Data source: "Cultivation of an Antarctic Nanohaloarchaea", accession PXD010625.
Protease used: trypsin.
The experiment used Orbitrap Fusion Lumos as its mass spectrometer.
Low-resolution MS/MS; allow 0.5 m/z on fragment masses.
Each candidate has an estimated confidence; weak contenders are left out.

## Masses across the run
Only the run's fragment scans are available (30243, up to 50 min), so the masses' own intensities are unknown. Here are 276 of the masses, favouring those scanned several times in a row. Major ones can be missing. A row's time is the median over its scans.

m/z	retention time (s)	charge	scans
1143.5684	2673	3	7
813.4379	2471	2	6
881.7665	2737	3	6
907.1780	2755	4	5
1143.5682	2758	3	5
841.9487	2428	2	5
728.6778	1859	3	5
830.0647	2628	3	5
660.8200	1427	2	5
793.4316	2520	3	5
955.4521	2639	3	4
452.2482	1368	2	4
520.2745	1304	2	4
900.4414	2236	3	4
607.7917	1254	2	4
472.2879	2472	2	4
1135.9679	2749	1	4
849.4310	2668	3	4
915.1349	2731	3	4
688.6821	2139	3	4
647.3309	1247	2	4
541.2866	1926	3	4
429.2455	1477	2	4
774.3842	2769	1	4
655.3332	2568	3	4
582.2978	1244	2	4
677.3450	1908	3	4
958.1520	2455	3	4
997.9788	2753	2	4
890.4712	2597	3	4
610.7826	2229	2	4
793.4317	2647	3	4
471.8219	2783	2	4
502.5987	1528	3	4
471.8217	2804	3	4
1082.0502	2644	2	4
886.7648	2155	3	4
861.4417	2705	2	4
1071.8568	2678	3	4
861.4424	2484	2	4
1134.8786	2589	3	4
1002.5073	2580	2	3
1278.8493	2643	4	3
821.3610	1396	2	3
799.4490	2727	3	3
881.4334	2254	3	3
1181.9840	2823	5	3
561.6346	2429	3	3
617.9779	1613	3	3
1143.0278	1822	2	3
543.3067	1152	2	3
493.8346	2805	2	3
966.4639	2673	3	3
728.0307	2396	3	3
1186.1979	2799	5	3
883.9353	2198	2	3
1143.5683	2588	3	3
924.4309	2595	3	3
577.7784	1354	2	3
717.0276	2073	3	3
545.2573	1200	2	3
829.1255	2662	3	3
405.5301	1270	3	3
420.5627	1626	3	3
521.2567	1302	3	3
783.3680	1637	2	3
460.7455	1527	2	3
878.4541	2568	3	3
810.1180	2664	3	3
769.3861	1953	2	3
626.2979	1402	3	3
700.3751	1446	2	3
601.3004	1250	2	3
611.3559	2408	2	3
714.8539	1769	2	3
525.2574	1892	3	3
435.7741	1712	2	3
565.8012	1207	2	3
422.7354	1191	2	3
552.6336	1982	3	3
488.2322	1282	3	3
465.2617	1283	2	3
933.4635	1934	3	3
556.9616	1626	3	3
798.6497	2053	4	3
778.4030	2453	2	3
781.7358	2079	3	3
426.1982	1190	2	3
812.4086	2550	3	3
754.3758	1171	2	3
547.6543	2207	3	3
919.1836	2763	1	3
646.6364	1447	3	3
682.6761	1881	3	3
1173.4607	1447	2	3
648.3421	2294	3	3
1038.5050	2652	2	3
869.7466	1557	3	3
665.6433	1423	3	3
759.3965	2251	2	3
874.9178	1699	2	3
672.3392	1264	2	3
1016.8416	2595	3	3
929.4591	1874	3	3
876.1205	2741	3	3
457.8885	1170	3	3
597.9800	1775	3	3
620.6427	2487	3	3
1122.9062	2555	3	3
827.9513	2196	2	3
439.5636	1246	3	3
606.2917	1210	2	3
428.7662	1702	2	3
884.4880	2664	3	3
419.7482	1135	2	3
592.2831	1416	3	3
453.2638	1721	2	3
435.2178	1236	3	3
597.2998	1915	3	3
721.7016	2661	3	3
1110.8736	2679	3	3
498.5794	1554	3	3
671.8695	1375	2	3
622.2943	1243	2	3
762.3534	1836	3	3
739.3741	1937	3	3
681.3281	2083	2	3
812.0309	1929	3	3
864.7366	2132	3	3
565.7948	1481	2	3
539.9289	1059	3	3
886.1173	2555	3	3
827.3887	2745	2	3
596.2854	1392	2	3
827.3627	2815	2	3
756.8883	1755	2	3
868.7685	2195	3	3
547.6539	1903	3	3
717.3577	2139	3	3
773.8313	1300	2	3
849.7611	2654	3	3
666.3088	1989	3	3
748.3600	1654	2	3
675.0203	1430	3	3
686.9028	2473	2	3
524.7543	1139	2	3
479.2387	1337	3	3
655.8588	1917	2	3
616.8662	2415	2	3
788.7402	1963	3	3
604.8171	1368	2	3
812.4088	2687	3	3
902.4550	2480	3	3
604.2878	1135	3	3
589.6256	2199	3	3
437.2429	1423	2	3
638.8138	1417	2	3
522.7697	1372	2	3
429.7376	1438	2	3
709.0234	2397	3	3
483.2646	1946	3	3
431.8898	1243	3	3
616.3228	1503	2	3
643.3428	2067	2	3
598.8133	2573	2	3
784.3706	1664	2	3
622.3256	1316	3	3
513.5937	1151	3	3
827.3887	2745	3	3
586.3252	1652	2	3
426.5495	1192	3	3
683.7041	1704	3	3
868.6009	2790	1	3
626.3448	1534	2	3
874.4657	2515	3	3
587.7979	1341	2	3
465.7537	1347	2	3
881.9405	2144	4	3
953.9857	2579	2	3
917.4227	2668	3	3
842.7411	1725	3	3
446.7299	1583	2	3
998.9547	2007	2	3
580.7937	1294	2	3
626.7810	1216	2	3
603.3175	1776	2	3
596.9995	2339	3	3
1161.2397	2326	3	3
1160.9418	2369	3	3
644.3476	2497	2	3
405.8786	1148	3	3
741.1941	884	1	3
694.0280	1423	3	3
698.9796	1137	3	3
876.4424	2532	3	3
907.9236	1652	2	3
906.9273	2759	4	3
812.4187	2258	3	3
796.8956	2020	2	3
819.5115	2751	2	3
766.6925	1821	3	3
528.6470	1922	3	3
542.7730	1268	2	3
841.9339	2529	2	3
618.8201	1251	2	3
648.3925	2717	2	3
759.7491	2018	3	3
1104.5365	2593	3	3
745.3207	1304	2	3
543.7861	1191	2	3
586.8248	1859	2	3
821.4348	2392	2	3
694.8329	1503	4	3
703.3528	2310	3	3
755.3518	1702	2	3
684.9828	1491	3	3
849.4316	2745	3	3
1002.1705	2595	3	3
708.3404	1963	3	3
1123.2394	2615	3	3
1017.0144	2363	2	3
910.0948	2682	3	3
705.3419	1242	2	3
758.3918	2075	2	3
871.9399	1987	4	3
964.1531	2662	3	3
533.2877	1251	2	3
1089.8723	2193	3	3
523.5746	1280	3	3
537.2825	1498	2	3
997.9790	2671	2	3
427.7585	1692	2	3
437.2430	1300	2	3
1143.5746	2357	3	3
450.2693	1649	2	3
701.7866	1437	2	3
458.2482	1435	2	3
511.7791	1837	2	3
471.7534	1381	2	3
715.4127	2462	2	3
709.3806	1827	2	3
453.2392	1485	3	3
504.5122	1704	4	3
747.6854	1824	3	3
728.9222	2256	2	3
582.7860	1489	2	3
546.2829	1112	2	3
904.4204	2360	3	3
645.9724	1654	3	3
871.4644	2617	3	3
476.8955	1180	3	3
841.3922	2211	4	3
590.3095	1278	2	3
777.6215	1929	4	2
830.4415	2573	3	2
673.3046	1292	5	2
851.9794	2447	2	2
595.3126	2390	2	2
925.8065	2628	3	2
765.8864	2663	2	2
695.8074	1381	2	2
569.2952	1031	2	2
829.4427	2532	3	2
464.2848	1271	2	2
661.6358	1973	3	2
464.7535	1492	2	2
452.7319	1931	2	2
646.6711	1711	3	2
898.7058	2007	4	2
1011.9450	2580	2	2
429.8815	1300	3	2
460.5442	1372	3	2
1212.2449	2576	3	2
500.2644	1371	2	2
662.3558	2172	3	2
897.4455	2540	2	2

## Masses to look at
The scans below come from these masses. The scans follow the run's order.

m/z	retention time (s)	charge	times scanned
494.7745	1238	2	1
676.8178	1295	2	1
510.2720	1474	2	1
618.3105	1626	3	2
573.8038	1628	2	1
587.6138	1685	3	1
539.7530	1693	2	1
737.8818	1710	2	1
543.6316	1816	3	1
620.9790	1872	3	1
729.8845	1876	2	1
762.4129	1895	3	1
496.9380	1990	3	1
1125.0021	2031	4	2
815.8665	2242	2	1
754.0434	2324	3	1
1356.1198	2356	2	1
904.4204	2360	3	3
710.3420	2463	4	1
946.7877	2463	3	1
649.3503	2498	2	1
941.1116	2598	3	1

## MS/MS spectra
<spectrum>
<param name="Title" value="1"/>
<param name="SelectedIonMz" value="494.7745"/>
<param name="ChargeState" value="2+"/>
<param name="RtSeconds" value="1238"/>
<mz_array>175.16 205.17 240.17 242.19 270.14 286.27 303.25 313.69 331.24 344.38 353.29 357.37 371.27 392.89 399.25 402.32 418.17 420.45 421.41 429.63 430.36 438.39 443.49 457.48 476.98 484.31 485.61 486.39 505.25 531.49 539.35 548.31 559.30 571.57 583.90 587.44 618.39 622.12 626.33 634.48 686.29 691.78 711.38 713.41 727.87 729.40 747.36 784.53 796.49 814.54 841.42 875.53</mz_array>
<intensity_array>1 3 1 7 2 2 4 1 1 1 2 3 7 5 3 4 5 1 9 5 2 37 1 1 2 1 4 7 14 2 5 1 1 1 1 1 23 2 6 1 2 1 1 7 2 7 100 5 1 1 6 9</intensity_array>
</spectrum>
Proposed sequence: IKELSGGER (prob. 95%)
Peaks accounted for: 418.17 y4; 505.25 y5 +S; 618.39 y6 +L; 747.36 y7 +E; 875.53 y8 +K; 438.39 y8^2+; 242.19 b2 +IK; 371.27 b3 +E; 729.40 y7-H2O

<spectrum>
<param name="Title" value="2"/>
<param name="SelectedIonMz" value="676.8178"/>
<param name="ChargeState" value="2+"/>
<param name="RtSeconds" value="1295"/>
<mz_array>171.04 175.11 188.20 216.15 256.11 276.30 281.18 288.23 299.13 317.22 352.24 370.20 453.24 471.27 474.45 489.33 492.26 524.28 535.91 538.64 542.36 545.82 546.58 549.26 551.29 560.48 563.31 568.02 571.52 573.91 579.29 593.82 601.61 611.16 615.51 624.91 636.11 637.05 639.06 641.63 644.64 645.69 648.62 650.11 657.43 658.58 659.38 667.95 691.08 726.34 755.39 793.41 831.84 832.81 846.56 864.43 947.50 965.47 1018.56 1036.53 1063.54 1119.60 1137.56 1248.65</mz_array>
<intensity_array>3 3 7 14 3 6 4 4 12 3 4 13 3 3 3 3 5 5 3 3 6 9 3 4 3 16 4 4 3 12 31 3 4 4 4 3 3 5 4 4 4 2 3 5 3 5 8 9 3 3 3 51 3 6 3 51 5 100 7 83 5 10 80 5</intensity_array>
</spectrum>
Proposed sequence: NTTATADVSSETR (prob. 99%)
Peaks accounted for: 175.11 y1 +R; 276.30 y2 +T; 492.26 y4 +SE; 579.29 y5 +S; 793.41 y7 +DV; 864.43 y8 +A; 965.47 y9 +T; 1036.53 y10 +A; 1137.56 y11 +T; 216.15 b2 +NT; 317.22 b3 +T; 489.33 b5 +AT; 947.50 y9-H2O; 1018.56 y10-H2O; 1119.60 y11-H2O; 299.13 b3-H2O; 370.20 b4-H2O; 471.27 b5-H2O; 542.36 b6-H2O; 188.20 a2; 560.48 y11-H2O^2+ or b6; 667.95 p-H2O^2+

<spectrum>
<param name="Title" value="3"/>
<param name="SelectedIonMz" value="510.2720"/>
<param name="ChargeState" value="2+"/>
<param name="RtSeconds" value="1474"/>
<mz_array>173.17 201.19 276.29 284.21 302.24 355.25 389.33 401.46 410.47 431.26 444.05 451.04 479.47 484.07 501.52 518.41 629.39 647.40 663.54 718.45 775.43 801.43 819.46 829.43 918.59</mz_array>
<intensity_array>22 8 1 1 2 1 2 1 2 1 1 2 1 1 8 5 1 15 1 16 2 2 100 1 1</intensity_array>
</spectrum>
Proposed sequence: TVTAEEITR (prob. 99%)
Peaks accounted for: 389.33 y3 +ITR; 518.41 y4 +E; 647.40 y5 +E; 718.45 y6 +A; 819.46 y7 +T; 201.19 b2 +TV; 302.24 b3 +T; 629.39 y5-H2O; 801.43 y7-H2O; 451.04 y8-H2O^2+; 284.21 b3-H2O; 355.25 b4-H2O; 173.17 a2

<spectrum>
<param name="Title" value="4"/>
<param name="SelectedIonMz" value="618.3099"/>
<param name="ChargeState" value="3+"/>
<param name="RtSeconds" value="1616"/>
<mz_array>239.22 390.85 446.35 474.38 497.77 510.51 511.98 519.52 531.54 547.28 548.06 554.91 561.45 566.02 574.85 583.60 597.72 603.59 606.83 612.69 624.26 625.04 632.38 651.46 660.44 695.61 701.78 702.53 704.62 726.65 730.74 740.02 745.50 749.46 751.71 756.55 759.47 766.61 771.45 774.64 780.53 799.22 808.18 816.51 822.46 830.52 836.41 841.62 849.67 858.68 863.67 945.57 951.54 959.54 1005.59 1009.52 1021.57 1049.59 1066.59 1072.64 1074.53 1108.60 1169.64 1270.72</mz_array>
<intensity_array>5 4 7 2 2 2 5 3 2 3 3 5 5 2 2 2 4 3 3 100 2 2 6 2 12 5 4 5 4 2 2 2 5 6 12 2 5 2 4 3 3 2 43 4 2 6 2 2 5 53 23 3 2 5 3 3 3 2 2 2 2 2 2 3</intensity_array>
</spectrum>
Proposed sequence: HTLVGRDEEALADAAER (prob. 99%)
Peaks accounted for: 446.35 y4; 561.45 y5 +D; 632.38 y6 +A; 745.50 y7 +L; 816.51 y8 +A; 945.57 y9 +E; 751.71 y14^2+; 808.18 y15^2+ +L; 858.68 y16^2+ +T; 239.22 b2 +HT; 519.52 b9^2+; 1108.60 b10 +A; 554.91 b10^2+; 704.62 b13^2+ +LAD; 612.69 p-H2O^3+

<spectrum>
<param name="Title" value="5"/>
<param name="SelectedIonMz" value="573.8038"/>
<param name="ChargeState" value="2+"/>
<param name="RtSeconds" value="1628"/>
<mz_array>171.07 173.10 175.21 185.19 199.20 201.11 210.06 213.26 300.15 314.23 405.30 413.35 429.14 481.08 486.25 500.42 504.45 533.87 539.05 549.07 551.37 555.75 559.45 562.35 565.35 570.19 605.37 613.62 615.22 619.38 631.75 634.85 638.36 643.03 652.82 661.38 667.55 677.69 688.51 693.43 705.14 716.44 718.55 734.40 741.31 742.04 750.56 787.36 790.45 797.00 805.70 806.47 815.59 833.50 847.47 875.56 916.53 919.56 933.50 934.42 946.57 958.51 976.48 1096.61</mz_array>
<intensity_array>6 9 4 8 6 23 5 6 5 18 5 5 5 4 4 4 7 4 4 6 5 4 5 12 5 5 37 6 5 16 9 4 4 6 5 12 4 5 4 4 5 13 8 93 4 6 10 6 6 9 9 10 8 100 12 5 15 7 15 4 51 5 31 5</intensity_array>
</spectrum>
Proposed sequence: AEIVETVTER (prob. 99%)
Peaks accounted for: 175.21 y1 +R; 405.30 y3 +TE; 504.45 y4 +V; 605.37 y5 +T; 734.40 y6 +E; 833.50 y7 +V; 946.57 y8 +I; 201.11 b2 +AE; 314.23 b3 +I; 413.35 b4 +V; 486.25 y4-H2O; 716.44 y6-H2O; 173.10 a2; 815.59 a8 or y7-H2O

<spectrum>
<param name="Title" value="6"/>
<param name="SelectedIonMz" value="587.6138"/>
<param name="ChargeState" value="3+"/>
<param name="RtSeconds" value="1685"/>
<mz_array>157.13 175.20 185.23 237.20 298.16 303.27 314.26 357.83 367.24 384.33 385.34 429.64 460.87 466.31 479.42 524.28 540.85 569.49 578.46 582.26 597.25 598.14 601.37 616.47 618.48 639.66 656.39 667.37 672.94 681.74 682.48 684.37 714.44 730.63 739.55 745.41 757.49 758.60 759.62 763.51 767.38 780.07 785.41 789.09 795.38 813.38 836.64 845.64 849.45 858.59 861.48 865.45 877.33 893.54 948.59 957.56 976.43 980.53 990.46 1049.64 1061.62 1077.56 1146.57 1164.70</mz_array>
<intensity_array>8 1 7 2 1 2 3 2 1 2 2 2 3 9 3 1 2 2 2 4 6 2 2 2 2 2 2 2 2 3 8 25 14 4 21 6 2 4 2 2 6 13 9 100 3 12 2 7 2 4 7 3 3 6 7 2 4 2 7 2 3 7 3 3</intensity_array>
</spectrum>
Proposed sequence: ALVDRD[Methyl]TYESMYQR (prob. 35%); else ALVDR[Methyl]DTYESMYQR (prob. 35%); else ALVD[Methyl]RDTYESMYQR (prob. 15%)
Peaks accounted for, assuming the first: 466.31 y3 +YQR; 597.25 y4 +M; 813.38 y6 +ES; 976.43 y7 +Y; 681.74 y10^2+ +RD[Methyl]T; 739.55 y11^2+ +D; 789.09 y12^2+ +V; 845.64 y13^2+ +L; 185.23 b2 +AL; 785.41 b7; 948.59 b8 +Y; 1164.70 b10 +ES; 795.38 y6-H2O; 780.07 y12-H2O^2+; 384.33 b7-H2O^2+; 1146.57 b10-H2O; 157.13 a2 or y1-H2O; 684.37 y5 or b6; 598.14 y4 iso1

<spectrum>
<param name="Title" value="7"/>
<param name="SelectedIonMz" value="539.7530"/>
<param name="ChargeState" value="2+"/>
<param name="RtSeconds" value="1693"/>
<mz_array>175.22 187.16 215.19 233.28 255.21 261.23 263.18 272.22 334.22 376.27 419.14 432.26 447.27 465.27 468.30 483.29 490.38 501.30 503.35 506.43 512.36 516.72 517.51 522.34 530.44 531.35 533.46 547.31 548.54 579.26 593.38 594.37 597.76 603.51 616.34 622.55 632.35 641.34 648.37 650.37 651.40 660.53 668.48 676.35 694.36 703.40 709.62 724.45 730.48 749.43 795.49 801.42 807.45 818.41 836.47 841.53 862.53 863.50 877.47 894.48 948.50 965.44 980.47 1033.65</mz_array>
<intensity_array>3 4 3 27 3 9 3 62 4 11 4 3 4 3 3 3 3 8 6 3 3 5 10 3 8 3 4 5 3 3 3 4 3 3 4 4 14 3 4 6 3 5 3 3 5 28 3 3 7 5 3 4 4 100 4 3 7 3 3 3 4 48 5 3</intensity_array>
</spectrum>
Proposed sequence: IFDAMNDPR (prob. 99%)
Peaks accounted for: 175.22 y1 +R; 272.22 y2 +P; 501.30 y4 +ND; 632.35 y5 +M; 703.40 y6 +A; 818.41 y7 +D; 965.44 y8 +F; 261.23 b2 +IF; 376.27 b3 +D; 447.27 b4 +A; 807.45 b7 +MND; 255.21 y2-NH3; 801.42 y7-NH3; 948.50 y8-NH3; 233.28 a2

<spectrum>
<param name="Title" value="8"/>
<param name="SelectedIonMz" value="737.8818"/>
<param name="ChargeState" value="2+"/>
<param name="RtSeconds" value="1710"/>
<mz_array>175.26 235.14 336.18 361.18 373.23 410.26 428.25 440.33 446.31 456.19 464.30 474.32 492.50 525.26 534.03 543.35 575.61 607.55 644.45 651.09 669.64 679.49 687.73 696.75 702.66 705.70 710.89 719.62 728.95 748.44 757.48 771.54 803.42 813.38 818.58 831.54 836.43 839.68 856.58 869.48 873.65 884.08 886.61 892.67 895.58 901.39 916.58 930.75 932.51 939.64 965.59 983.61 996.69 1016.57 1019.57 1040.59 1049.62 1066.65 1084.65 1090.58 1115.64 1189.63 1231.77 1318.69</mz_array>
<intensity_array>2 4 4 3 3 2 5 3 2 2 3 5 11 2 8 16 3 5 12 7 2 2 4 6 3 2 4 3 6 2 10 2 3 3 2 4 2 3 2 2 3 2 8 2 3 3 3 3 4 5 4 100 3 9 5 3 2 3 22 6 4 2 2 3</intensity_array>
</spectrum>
Proposed sequence: GVSM[Oxidation]TPELTPTVAR (prob. 99%)
Peaks accounted for: 175.26 y1 +R; 446.31 y4 +TVA; 543.35 y5 +P; 644.45 y6 +T; 757.48 y7 +L; 886.61 y8 +E; 983.61 y9 +P; 492.50 y9^2+; 1084.65 y10 +T; 1231.77 y11 +M[Oxidation]; 1318.69 y12 +S; 831.54 b8; 932.51 b9 +T; 428.25 y4-H2O; 869.48 y8-NH3; 965.59 y9-H2O; 1066.65 y10-H2O; 534.03 y10-H2O^2+; 373.23 b4-H2O; 474.32 b5-H2O; 813.38 b8-H2O; 464.30 a5; 803.42 a8; 728.95 p-H2O^2+

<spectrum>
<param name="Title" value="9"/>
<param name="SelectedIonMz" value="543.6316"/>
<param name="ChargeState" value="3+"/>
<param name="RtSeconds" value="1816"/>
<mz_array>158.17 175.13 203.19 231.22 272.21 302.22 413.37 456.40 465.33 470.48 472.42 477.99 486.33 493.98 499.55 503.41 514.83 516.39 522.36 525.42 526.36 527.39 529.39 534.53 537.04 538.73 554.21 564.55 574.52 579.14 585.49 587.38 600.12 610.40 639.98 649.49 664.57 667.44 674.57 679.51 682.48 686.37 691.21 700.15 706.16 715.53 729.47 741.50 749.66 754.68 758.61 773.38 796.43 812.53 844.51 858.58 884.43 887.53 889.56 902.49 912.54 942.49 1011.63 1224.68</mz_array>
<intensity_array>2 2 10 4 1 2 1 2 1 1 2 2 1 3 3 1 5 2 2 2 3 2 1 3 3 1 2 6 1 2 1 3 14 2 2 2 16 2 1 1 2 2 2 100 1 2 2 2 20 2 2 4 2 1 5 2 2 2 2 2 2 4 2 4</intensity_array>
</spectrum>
Proposed sequence: MVAEAVVSRVPISDR (prob. 99%)
Peaks accounted for: 175.13 y1 +R; 587.38 y5; 686.37 y6 +V; 514.83 y9^2+ +VSR; 564.55 y10^2+ +V; 600.12 y11^2+ +A; 664.57 y12^2+ +E; 700.15 y13^2+ +A; 749.66 y14^2+ +V; 231.22 b2 +MV; 682.48 b7-H2O; 203.19 a2

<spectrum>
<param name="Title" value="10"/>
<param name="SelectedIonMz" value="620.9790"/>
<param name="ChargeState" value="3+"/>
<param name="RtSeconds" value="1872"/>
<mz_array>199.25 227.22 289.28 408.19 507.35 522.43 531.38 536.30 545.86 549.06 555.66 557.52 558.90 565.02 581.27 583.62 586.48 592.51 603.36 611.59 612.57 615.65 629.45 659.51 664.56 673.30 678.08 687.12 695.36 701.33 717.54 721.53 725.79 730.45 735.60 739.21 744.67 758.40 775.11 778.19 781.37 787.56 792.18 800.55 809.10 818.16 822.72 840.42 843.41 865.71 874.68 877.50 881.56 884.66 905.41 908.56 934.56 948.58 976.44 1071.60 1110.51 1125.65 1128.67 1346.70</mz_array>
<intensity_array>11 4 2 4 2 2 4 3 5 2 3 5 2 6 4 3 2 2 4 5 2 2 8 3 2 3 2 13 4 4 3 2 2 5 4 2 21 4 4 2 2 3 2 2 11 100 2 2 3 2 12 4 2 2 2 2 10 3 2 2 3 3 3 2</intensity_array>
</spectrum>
Proposed sequence: LIFDDEGHGFAKLENR (prob. 99%)
Peaks accounted for: 289.28 y2 +NR; 531.38 y4 +LE; 659.51 y5 +K; 730.45 y6 +A; 877.50 y7 +F; 934.56 y8 +G; 1071.60 y9 +H; 536.30 y9^2+; 1128.67 y10 +G; 565.02 y10^2+; 629.45 y11^2+ +E; 687.12 y12^2+ +D; 744.67 y13^2+ +D; 818.16 y14^2+ +F; 874.68 y15^2+ +I; 227.22 b2 +LI; 809.10 y14-H2O^2+; 199.25 a2

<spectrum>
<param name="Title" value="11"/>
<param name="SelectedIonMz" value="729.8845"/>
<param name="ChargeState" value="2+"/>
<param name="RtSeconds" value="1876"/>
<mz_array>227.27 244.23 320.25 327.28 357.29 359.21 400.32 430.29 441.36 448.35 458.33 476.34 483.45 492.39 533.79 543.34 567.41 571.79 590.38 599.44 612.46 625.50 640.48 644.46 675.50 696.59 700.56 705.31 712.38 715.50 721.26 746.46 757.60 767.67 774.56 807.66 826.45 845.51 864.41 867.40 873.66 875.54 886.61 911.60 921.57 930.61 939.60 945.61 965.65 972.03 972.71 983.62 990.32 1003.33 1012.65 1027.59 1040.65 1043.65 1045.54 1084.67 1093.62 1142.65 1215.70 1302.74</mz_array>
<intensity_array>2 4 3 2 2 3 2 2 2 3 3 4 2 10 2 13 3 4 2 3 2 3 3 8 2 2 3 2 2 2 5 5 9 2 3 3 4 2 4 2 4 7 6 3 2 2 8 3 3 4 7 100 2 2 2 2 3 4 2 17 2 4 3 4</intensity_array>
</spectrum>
Relative to scan 8, the neutral mass is about 15.99 Da lighter. The peaks in common include scan 8's y5, y6, y7, y8, y9, y9^2+ and y10. Shifted by that mass: that scan's y11 to 1215.70, y12 to 1302.74.
Proposed sequence: GVSMTPELTPTVAR (prob. 99%)
Peaks accounted for: 543.34 y5; 644.46 y6 +T; 757.60 y7 +L; 886.61 y8 +E; 983.62 y9 +P; 492.39 y9^2+; 1084.67 y10 +T; 1215.70 y11 +M; 1302.74 y12 +S; 244.23 b3 +GVS; 476.34 b5 +MT; 327.28 y3-H2O; 965.65 y9-H2O; 357.29 b4-H2O; 458.33 b5-H2O; 448.35 a5

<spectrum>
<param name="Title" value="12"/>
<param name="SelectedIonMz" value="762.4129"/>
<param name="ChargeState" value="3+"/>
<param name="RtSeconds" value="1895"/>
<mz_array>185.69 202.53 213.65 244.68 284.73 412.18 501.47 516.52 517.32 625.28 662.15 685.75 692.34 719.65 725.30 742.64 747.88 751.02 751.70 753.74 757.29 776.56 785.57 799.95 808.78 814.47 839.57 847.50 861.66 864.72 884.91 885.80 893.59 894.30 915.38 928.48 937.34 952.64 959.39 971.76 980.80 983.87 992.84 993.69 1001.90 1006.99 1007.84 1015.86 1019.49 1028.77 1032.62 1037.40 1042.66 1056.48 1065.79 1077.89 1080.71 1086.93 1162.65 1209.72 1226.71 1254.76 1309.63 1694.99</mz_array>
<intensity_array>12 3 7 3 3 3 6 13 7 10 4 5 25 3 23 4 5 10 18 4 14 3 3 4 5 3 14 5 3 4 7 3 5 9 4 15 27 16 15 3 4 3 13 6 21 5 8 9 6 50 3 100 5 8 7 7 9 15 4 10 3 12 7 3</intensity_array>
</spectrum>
Proposed sequence: LVAESGLDALREPITERPYR (prob. 95%)
Peaks accounted for: 516.52 y8^2+; 751.02 y12^2+; 808.78 y13^2+ +D; 893.59 y15^2+ +GL; 937.34 y16^2+ +S; 625.28 y16^3+; 1001.90 y17^2+ +E; 1037.40 y18^2+ +A; 1086.93 y19^2+ +V; 785.57 b8; 1254.76 b12; 1694.99 b16; 928.48 y16-NH3^2+ or y16-H2O^2+; 992.84 y17-H2O^2+ or y17-NH3^2+

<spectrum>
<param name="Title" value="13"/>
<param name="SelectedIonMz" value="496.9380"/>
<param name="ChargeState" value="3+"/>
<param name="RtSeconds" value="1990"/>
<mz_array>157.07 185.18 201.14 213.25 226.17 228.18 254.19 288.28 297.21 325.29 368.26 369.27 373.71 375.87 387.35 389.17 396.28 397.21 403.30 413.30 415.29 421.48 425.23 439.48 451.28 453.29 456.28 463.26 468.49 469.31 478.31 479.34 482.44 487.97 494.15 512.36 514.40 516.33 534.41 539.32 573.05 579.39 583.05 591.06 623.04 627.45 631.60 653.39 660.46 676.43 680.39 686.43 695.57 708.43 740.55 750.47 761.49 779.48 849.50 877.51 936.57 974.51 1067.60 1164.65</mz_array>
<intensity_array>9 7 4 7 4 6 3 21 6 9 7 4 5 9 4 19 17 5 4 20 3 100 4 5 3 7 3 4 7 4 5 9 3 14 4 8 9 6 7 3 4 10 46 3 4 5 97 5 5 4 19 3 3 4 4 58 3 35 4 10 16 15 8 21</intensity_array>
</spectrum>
Proposed sequence: VGAPPMSVPHLDLR (prob. 99%)
Peaks accounted for: 288.28 y2 +LR; 403.30 y3 +D; 516.33 y4 +L; 653.39 y5 +H; 750.47 y6 +P; 375.87 y6^2+; 849.50 y7 +V; 425.23 y7^2+; 936.57 y8 +S; 1067.60 y9 +M; 534.41 y9^2+; 1164.65 y10 +P; 583.05 y10^2+; 389.17 y10^3+; 631.60 y11^2+ +P; 421.48 y11^3+; 695.57 y13^2+ +GA; 157.07 b2 +VG; 228.18 b3 +A; 325.29 b4 +P; 686.43 y13-H2O^2+; 478.31 b10-H2O^2+; 297.21 a4

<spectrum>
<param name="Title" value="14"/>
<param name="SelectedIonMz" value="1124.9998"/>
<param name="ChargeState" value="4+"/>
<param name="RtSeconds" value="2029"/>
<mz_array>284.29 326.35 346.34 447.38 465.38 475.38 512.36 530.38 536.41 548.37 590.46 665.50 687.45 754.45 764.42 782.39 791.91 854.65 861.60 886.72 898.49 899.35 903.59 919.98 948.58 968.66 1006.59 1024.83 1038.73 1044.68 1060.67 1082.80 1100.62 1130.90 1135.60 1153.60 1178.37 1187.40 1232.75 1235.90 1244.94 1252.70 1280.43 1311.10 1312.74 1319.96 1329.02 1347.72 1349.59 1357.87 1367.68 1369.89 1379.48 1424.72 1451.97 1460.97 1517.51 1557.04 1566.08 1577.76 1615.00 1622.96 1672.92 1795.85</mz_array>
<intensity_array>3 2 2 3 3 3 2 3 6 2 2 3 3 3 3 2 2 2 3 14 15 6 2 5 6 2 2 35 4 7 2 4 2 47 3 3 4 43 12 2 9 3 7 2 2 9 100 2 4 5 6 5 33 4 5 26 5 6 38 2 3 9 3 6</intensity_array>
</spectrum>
Proposed sequence: ESFTTDTGGQEVDPLYTPADIPDHDYREDLGNPGEEPYTR (prob. 99%)
Peaks accounted for: 536.41 y4; 665.50 y5 +E; 948.58 y8 +PGE; 1232.75 y11 +LGN; 1347.72 y12 +D; 1795.85 y15 +YRE; 898.49 y15^2+; 1024.83 y17^2+ +HD; 1130.90 y19^2+ +PD; 1187.40 y20^2+ +I; 1244.94 y21^2+ +D; 1280.43 y22^2+ +A; 1329.02 y23^2+ +P; 1379.48 y24^2+ +T; 1460.97 y25^2+ +Y; 1517.51 y26^2+ +L; 1566.08 y27^2+ +P; 1622.96 y28^2+ +D; 1672.92 y29^2+ +V; 465.38 b4; 782.39 b7 +TDT; 1153.60 b11; 1252.70 b12 +V; 1367.68 b13 +D; 1577.76 b15 +PL; 1319.96 y23-H2O^2+; 346.34 b3-H2O; 447.38 b4-H2O; 548.37 b5-H2O; 764.42 b7-H2O; 1135.60 b11-H2O; 1349.59 b13-H2O; 754.45 a7

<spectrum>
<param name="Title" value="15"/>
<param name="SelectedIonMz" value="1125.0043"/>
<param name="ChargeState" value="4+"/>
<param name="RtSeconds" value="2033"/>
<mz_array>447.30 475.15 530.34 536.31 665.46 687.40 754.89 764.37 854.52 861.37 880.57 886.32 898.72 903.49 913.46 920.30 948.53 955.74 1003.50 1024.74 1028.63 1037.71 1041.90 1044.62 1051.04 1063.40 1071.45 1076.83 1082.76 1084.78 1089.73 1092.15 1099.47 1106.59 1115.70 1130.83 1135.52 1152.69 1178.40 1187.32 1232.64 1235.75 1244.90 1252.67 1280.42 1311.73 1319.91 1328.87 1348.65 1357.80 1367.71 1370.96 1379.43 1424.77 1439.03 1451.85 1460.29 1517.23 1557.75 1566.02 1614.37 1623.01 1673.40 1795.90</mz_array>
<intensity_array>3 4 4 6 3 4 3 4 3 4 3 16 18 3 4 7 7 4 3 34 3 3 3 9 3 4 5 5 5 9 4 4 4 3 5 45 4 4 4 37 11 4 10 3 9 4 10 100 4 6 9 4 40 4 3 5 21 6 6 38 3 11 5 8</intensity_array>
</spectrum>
Same precursor as scan 14 and at about the same time. Recurring here: that scan's y20^2+, y21^2+, y22^2+, y23^2+, y24^2+, y26^2+, y27^2+ and y28^2+.
Proposed sequence: ESFTTDTGGQEVDPLYTPADIPDHDYREDLGNPGEEPYTR (prob. 99%)
Peaks accounted for: 536.31 y4; 665.46 y5 +E; 948.53 y8 +PGE; 1232.64 y11 +LGN; 1795.90 y15; 898.72 y15^2+; 1024.74 y17^2+ +HD; 1130.83 y19^2+ +PD; 1187.32 y20^2+ +I; 1244.90 y21^2+ +D; 1280.42 y22^2+ +A; 1328.87 y23^2+ +P; 886.32 y23^3+; 1379.43 y24^2+ +T; 1517.23 y26^2+ +LY; 1566.02 y27^2+ +P; 1623.01 y28^2+ +D; 1252.67 b12; 1367.71 b13 +D; 1319.91 y23-H2O^2+; 1451.85 y25-H2O^2+; 1614.37 y28-H2O^2+; 447.30 b4-H2O; 764.37 b7-H2O; 1135.52 b11-H2O; 1044.62 y9-H2O or y27^3+

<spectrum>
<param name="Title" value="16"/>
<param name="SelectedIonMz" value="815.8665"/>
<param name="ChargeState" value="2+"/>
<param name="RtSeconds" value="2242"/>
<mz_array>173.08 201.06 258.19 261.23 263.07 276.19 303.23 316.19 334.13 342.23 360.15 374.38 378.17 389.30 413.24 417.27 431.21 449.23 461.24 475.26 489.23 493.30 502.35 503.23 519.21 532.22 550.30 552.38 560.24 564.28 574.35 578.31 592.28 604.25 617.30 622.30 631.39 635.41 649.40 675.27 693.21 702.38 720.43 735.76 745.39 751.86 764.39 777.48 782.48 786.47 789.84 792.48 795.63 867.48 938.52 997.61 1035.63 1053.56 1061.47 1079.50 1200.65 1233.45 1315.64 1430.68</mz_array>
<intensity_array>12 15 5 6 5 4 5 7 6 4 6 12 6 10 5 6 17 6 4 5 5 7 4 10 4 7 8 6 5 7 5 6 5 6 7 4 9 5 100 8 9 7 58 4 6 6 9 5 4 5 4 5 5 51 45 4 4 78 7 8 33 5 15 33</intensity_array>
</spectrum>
Proposed sequence: AEDDFDAFAPYLEK (prob. 99%)
Peaks accounted for: 276.19 y2 +EK; 389.30 y3 +L; 552.38 y4 +Y; 649.40 y5 +P; 720.43 y6 +A; 867.48 y7 +F; 938.52 y8 +A; 1053.56 y9 +D; 1200.65 y10 +F; 1315.64 y11 +D; 1430.68 y12 +D; 201.06 b2 +AE; 316.19 b3 +D; 431.21 b4 +D; 578.31 b5 +F; 693.21 b6 +D; 764.39 b7 +A; 1079.50 b10 +FAP; 258.19 y2-H2O; 631.39 y5-H2O; 702.38 y6-H2O; 1035.63 y9-H2O; 413.24 b4-H2O; 560.24 b5-H2O; 675.27 b6-H2O; 1061.47 b10-H2O; 173.08 a2; 550.30 a5

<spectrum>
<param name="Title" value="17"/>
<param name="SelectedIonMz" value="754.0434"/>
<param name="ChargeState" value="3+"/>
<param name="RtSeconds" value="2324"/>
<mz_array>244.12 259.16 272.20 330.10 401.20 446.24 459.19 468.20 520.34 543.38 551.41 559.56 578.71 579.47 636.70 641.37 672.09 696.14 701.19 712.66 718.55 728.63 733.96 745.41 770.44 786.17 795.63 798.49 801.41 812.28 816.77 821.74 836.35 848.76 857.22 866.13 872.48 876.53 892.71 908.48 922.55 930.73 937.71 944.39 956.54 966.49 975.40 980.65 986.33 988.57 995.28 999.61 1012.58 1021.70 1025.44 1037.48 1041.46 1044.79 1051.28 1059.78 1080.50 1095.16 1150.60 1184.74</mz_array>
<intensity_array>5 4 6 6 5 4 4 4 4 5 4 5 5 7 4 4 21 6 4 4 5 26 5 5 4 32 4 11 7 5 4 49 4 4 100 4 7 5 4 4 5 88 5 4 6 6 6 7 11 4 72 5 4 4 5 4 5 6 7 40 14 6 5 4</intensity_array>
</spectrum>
Proposed sequence: AAEEFAADLADRGAAELIEAAR (prob. 99%)
Peaks accounted for: 446.24 y4; 801.41 y7 +ELI; 872.48 y8 +A; 728.63 y14^2+; 786.17 y15^2+ +D; 821.74 y16^2+ +A; 857.22 y17^2+ +A; 930.73 y18^2+ +F; 995.28 y19^2+ +E; 1059.78 y20^2+ +E; 1095.16 y21^2+ +A; 272.20 b3 +AAE; 401.20 b4 +E; 244.12 a3; 986.33 y19-H2O^2+ or y19-NH3^2+

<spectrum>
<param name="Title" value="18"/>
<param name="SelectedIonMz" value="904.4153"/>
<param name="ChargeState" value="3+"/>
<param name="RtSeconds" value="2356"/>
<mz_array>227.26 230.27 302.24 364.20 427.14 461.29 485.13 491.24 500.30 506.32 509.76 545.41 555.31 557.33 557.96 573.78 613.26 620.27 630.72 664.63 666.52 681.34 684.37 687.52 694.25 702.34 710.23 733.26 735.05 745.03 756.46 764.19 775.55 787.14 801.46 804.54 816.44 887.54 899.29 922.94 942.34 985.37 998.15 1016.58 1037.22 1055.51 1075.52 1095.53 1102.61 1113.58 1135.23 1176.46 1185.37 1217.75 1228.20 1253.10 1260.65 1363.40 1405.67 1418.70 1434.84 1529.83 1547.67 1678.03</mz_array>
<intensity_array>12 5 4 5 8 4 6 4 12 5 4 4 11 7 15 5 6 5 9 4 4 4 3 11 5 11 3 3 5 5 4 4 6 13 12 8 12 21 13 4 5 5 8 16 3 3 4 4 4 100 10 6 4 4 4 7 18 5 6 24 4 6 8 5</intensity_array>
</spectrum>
Proposed sequence: ESDADLAVDTFEGTFPEAEQEALAR (prob. 90%)
Peaks accounted for: 687.52 y6; 816.44 y7 +E; 887.54 y8 +A; 1016.58 y9 +E; 1113.58 y10 +P; 557.33 y10^2+; 1260.65 y11 +F; 630.72 y11^2+; 681.34 y12^2+ +T; 1418.70 y13 +G; 1547.67 y14 +E; 702.34 b7; 801.46 b8 +V; 1095.53 y10-H2O; 1529.83 y14-H2O; 613.26 b6-H2O; 684.37 b7-H2O

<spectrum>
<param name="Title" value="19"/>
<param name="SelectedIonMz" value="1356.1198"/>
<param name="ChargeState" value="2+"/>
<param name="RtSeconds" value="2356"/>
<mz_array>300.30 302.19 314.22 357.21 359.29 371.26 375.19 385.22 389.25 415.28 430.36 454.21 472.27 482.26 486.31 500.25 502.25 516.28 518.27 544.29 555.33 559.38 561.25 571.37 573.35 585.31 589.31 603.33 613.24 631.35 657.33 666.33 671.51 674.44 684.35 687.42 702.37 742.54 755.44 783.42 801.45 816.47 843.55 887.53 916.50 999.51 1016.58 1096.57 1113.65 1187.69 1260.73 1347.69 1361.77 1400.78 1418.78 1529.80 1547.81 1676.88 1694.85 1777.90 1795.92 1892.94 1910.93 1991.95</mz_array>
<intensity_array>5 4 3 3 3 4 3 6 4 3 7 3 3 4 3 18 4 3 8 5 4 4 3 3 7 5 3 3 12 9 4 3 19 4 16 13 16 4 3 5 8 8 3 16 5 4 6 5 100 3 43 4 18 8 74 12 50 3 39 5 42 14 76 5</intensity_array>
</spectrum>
The same neutral mass as scan 18, at another charge and at about the same time. Shared peaks include scan 18's y6, y7, y8, y9, y10, y11, y13 and y14.
Proposed sequence: ESDADLAVDTFEGTFPEAEQEALAR (prob. 99%)
Peaks accounted for: 359.29 y3 +LAR; 430.36 y4 +A; 559.38 y5 +E; 687.42 y6 +Q; 816.47 y7 +E; 887.53 y8 +A; 1016.58 y9 +E; 1113.65 y10 +P; 1260.73 y11 +F; 1361.77 y12 +T; 1418.78 y13 +G; 1547.81 y14 +E; 1694.85 y15 +F; 1795.92 y16 +T; 1910.93 y17 +D; 518.27 b5; 631.35 b6 +L; 702.37 b7 +A; 801.45 b8 +V; 916.50 b9 +D; 1096.57 y10-NH3; 1400.78 y13-H2O; 1529.80 y14-H2O; 1676.88 y15-H2O; 1777.90 y16-H2O; 1892.94 y17-H2O; 1991.95 y18-H2O; 314.22 b3-H2O; 385.22 b4-H2O; 500.25 b5-H2O; 613.24 b6-H2O; 684.35 b7-H2O; 783.42 b8-H2O; 375.19 a4; 603.33 a6; 674.44 a7

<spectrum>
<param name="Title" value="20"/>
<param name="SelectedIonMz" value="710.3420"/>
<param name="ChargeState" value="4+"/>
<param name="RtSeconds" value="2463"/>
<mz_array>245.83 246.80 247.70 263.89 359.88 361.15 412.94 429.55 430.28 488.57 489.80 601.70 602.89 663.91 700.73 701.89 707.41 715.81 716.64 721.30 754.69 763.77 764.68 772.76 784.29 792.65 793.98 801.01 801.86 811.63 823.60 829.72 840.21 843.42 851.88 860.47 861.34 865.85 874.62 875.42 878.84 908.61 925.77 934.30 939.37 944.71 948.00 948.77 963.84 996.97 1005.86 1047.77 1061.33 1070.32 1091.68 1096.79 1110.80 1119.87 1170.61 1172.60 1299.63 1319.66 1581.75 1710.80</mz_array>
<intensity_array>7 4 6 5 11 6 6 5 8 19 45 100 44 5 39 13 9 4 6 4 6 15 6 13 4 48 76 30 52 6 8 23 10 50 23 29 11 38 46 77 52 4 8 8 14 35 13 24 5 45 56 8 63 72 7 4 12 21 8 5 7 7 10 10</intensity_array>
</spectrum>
Proposed sequence: QYHPEANPGPHDSLGFFDEVLELAR (prob. 99%)
Peaks accounted for: 488.57 y4; 601.70 y5 +L; 700.73 y6 +V; 829.72 y7 +E; 944.71 y8 +D; 429.55 b3 +QYH; 263.89 b4^2+ +P; 772.76 b14^2+; 801.01 b15^2+ +G; 948.00 b17^2+ +FF; 1005.86 b18^2+ +D; 1070.32 b19^2+ +E; 1119.87 b20^2+ +V; 811.63 y7-H2O; 823.60 b7-NH3; 763.77 b14-H2O^2+; 939.37 b17-H2O^2+; 1061.33 b19-H2O^2+; 1110.80 b20-H2O^2+; 874.62 b16^2+ or y15^2+; 602.89 y5 iso1; 701.89 y6 iso1

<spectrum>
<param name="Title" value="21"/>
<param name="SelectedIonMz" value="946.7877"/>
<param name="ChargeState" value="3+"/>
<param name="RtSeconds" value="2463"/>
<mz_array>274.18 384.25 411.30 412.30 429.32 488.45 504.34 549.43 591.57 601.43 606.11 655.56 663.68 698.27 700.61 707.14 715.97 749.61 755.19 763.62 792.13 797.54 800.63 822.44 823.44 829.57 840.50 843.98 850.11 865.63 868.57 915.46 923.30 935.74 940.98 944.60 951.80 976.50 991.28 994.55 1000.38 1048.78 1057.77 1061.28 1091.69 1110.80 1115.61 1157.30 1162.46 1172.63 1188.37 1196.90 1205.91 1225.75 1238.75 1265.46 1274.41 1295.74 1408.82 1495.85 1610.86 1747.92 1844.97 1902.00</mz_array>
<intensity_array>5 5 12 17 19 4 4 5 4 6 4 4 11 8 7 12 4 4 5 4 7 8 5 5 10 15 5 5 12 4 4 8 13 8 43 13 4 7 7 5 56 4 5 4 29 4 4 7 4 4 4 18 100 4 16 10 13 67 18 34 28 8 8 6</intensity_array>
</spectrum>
The same neutral mass as scan 20, in a different charge state and at about the same time. Recurring here: scan 20's b3, y4, y5, y6, y7 and y8.
Proposed sequence: QYHPEANPGPHDSLGFFDEVLELAR (prob. 99%)
Peaks accounted for: 488.45 y4; 601.43 y5 +L; 700.61 y6 +V; 829.57 y7 +E; 944.60 y8 +D; 1091.69 y9 +F; 1238.75 y10 +F; 1295.74 y11 +G; 1408.82 y12 +L; 1495.85 y13 +S; 1610.86 y14 +D; 1844.97 y16 +PH; 923.30 y16^2+; 1902.00 y17 +G; 951.80 y17^2+; 1000.38 y18^2+ +P; 1157.30 y21^2+ +EAN; 1205.91 y22^2+ +P; 1274.41 y23^2+ +H; 850.11 y23^3+; 429.32 b3 +QYH; 840.50 b7; 994.55 b9 +PG; 715.97 b13^2+; 991.28 y18-H2O^2+; 1196.90 y22-H2O^2+; 1265.46 y23-H2O^2+; 274.18 b2-H2O; 411.30 b3-H2O; 822.44 b7-H2O; 823.44 b7-NH3; 976.50 b9-H2O; 707.14 b13-H2O^2+; 763.62 b14-H2O^2+; 792.13 b15-H2O^2+; 663.68 b12-H2O^2+ or b12-NH3^2+; 1747.92 y15 or b16; 940.98 p-H2O^3+

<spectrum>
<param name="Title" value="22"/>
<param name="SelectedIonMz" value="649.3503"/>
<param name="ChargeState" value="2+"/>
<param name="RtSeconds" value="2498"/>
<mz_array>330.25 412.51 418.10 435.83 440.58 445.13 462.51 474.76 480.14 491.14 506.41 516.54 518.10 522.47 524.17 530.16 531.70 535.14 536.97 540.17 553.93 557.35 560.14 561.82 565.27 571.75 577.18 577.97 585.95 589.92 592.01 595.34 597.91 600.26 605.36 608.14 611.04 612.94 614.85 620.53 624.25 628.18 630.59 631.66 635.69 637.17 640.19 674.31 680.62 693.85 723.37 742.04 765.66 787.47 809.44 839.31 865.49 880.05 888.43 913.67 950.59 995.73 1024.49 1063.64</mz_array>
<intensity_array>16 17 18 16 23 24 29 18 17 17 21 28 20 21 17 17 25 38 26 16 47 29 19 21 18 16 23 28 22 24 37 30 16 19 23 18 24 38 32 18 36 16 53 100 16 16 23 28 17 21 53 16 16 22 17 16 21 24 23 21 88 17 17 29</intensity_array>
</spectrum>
Proposed sequence: FSINIVSGWFK (prob. 99%)
Peaks accounted for: 480.14 y3 +WFK; 624.25 y5 +SG; 723.37 y6 +V; 950.59 y8 +NI; 1063.64 y9 +I; 674.31 b6; 330.25 b3-H2O; 445.13 b4-NH3; 557.35 b5-H2O; 640.19 p-H2O^2+

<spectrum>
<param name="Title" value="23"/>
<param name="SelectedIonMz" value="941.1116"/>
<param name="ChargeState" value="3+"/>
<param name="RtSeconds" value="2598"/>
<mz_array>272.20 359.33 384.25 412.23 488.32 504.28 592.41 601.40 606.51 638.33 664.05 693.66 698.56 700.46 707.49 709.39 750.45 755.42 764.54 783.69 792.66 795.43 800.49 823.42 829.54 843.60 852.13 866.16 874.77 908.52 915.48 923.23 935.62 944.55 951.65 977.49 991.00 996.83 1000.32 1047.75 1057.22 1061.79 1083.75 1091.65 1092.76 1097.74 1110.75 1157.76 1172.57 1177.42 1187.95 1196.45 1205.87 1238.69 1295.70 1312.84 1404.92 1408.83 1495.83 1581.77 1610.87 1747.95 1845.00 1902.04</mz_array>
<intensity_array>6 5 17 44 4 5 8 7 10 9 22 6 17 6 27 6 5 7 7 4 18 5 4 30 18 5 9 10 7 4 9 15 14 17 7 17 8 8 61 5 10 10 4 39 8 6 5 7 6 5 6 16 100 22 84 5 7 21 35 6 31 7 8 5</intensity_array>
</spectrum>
Compared with scan 20, this peptide measures about 17.03 Da lighter. Shared peaks include that scan's y4, y5, y6, y7 and y8. Shifted by that mass, divided by the ion's charge: scan 20's b3 to 412.23, b15^2+ to 792.66, b19^2+ to 1061.79.
Proposed sequence: [Gln->pyro-Glu]-QYHPEANPGPHDSLGFFDEVLELAR (prob. 99%)
Peaks accounted for: 359.33 y3 +LAR; 488.32 y4 +E; 601.40 y5 +L; 700.46 y6 +V; 829.54 y7 +E; 944.55 y8 +D; 1091.65 y9 +F; 1238.69 y10 +F; 1295.70 y11 +G; 1408.83 y12 +L; 1495.83 y13 +S; 1610.87 y14 +D; 1747.95 y15 +H; 874.77 y15^2+; 1845.00 y16 +P; 923.23 y16^2+; 1902.04 y17 +G; 951.65 y17^2+; 1000.32 y18^2+ +P; 1057.22 y19^2+ +N; 1205.87 y22^2+ +PEA; 412.23 b3 +[Gln->pyro-Glu]-QYH; 638.33 b5 +PE; 709.39 b6 +A; 823.42 b7 +N; 977.49 b9 +PG; 606.51 b11^2+ +PH; 664.05 b12^2+ +D; 707.49 b13^2+ +S; 792.66 b15^2+ +LG; 866.16 b16^2+ +F; 1061.79 b19^2+ +FDE; 991.00 y18-H2O^2+; 1083.75 y20-H2O^2+; 698.56 b13-H2O^2+; 384.25 a3; 795.43 a7

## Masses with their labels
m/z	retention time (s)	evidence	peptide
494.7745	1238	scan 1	IKELSGGER
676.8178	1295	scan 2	NTTATADVSSETR
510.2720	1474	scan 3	TVTAEEITR
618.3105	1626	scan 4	HTLVGRDEEALADAAER
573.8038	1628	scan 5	AEIVETVTER
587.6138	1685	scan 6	ALVDRD[Methyl]TYESMYQR (site uncertain)
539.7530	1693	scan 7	IFDAMNDPR
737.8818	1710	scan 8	GVSM[Oxidation]TPELTPTVAR
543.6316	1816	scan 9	MVAEAVVSRVPISDR
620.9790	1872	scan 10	LIFDDEGHGFAKLENR
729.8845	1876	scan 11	GVSMTPELTPTVAR
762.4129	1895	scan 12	LVAESGLDALREPITERPYR
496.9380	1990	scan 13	VGAPPMSVPHLDLR
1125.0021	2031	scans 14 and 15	ESFTTDTGGQEVDPLYTPADIPDHDYREDLGNPGEEPYTR
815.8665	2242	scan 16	AEDDFDAFAPYLEK
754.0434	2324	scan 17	AAEEFAADLADRGAAELIEAAR
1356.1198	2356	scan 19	ESDADLAVDTFEGTFPEAEQEALAR
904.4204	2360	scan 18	ESDADLAVDTFEGTFPEAEQEALAR
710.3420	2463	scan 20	QYHPEANPGPHDSLGFFDEVLELAR
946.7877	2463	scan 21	QYHPEANPGPHDSLGFFDEVLELAR
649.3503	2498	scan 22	FSINIVSGWFK
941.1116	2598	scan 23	[Gln->pyro-Glu]-QYHPEANPGPHDSLGFFDEVLELAR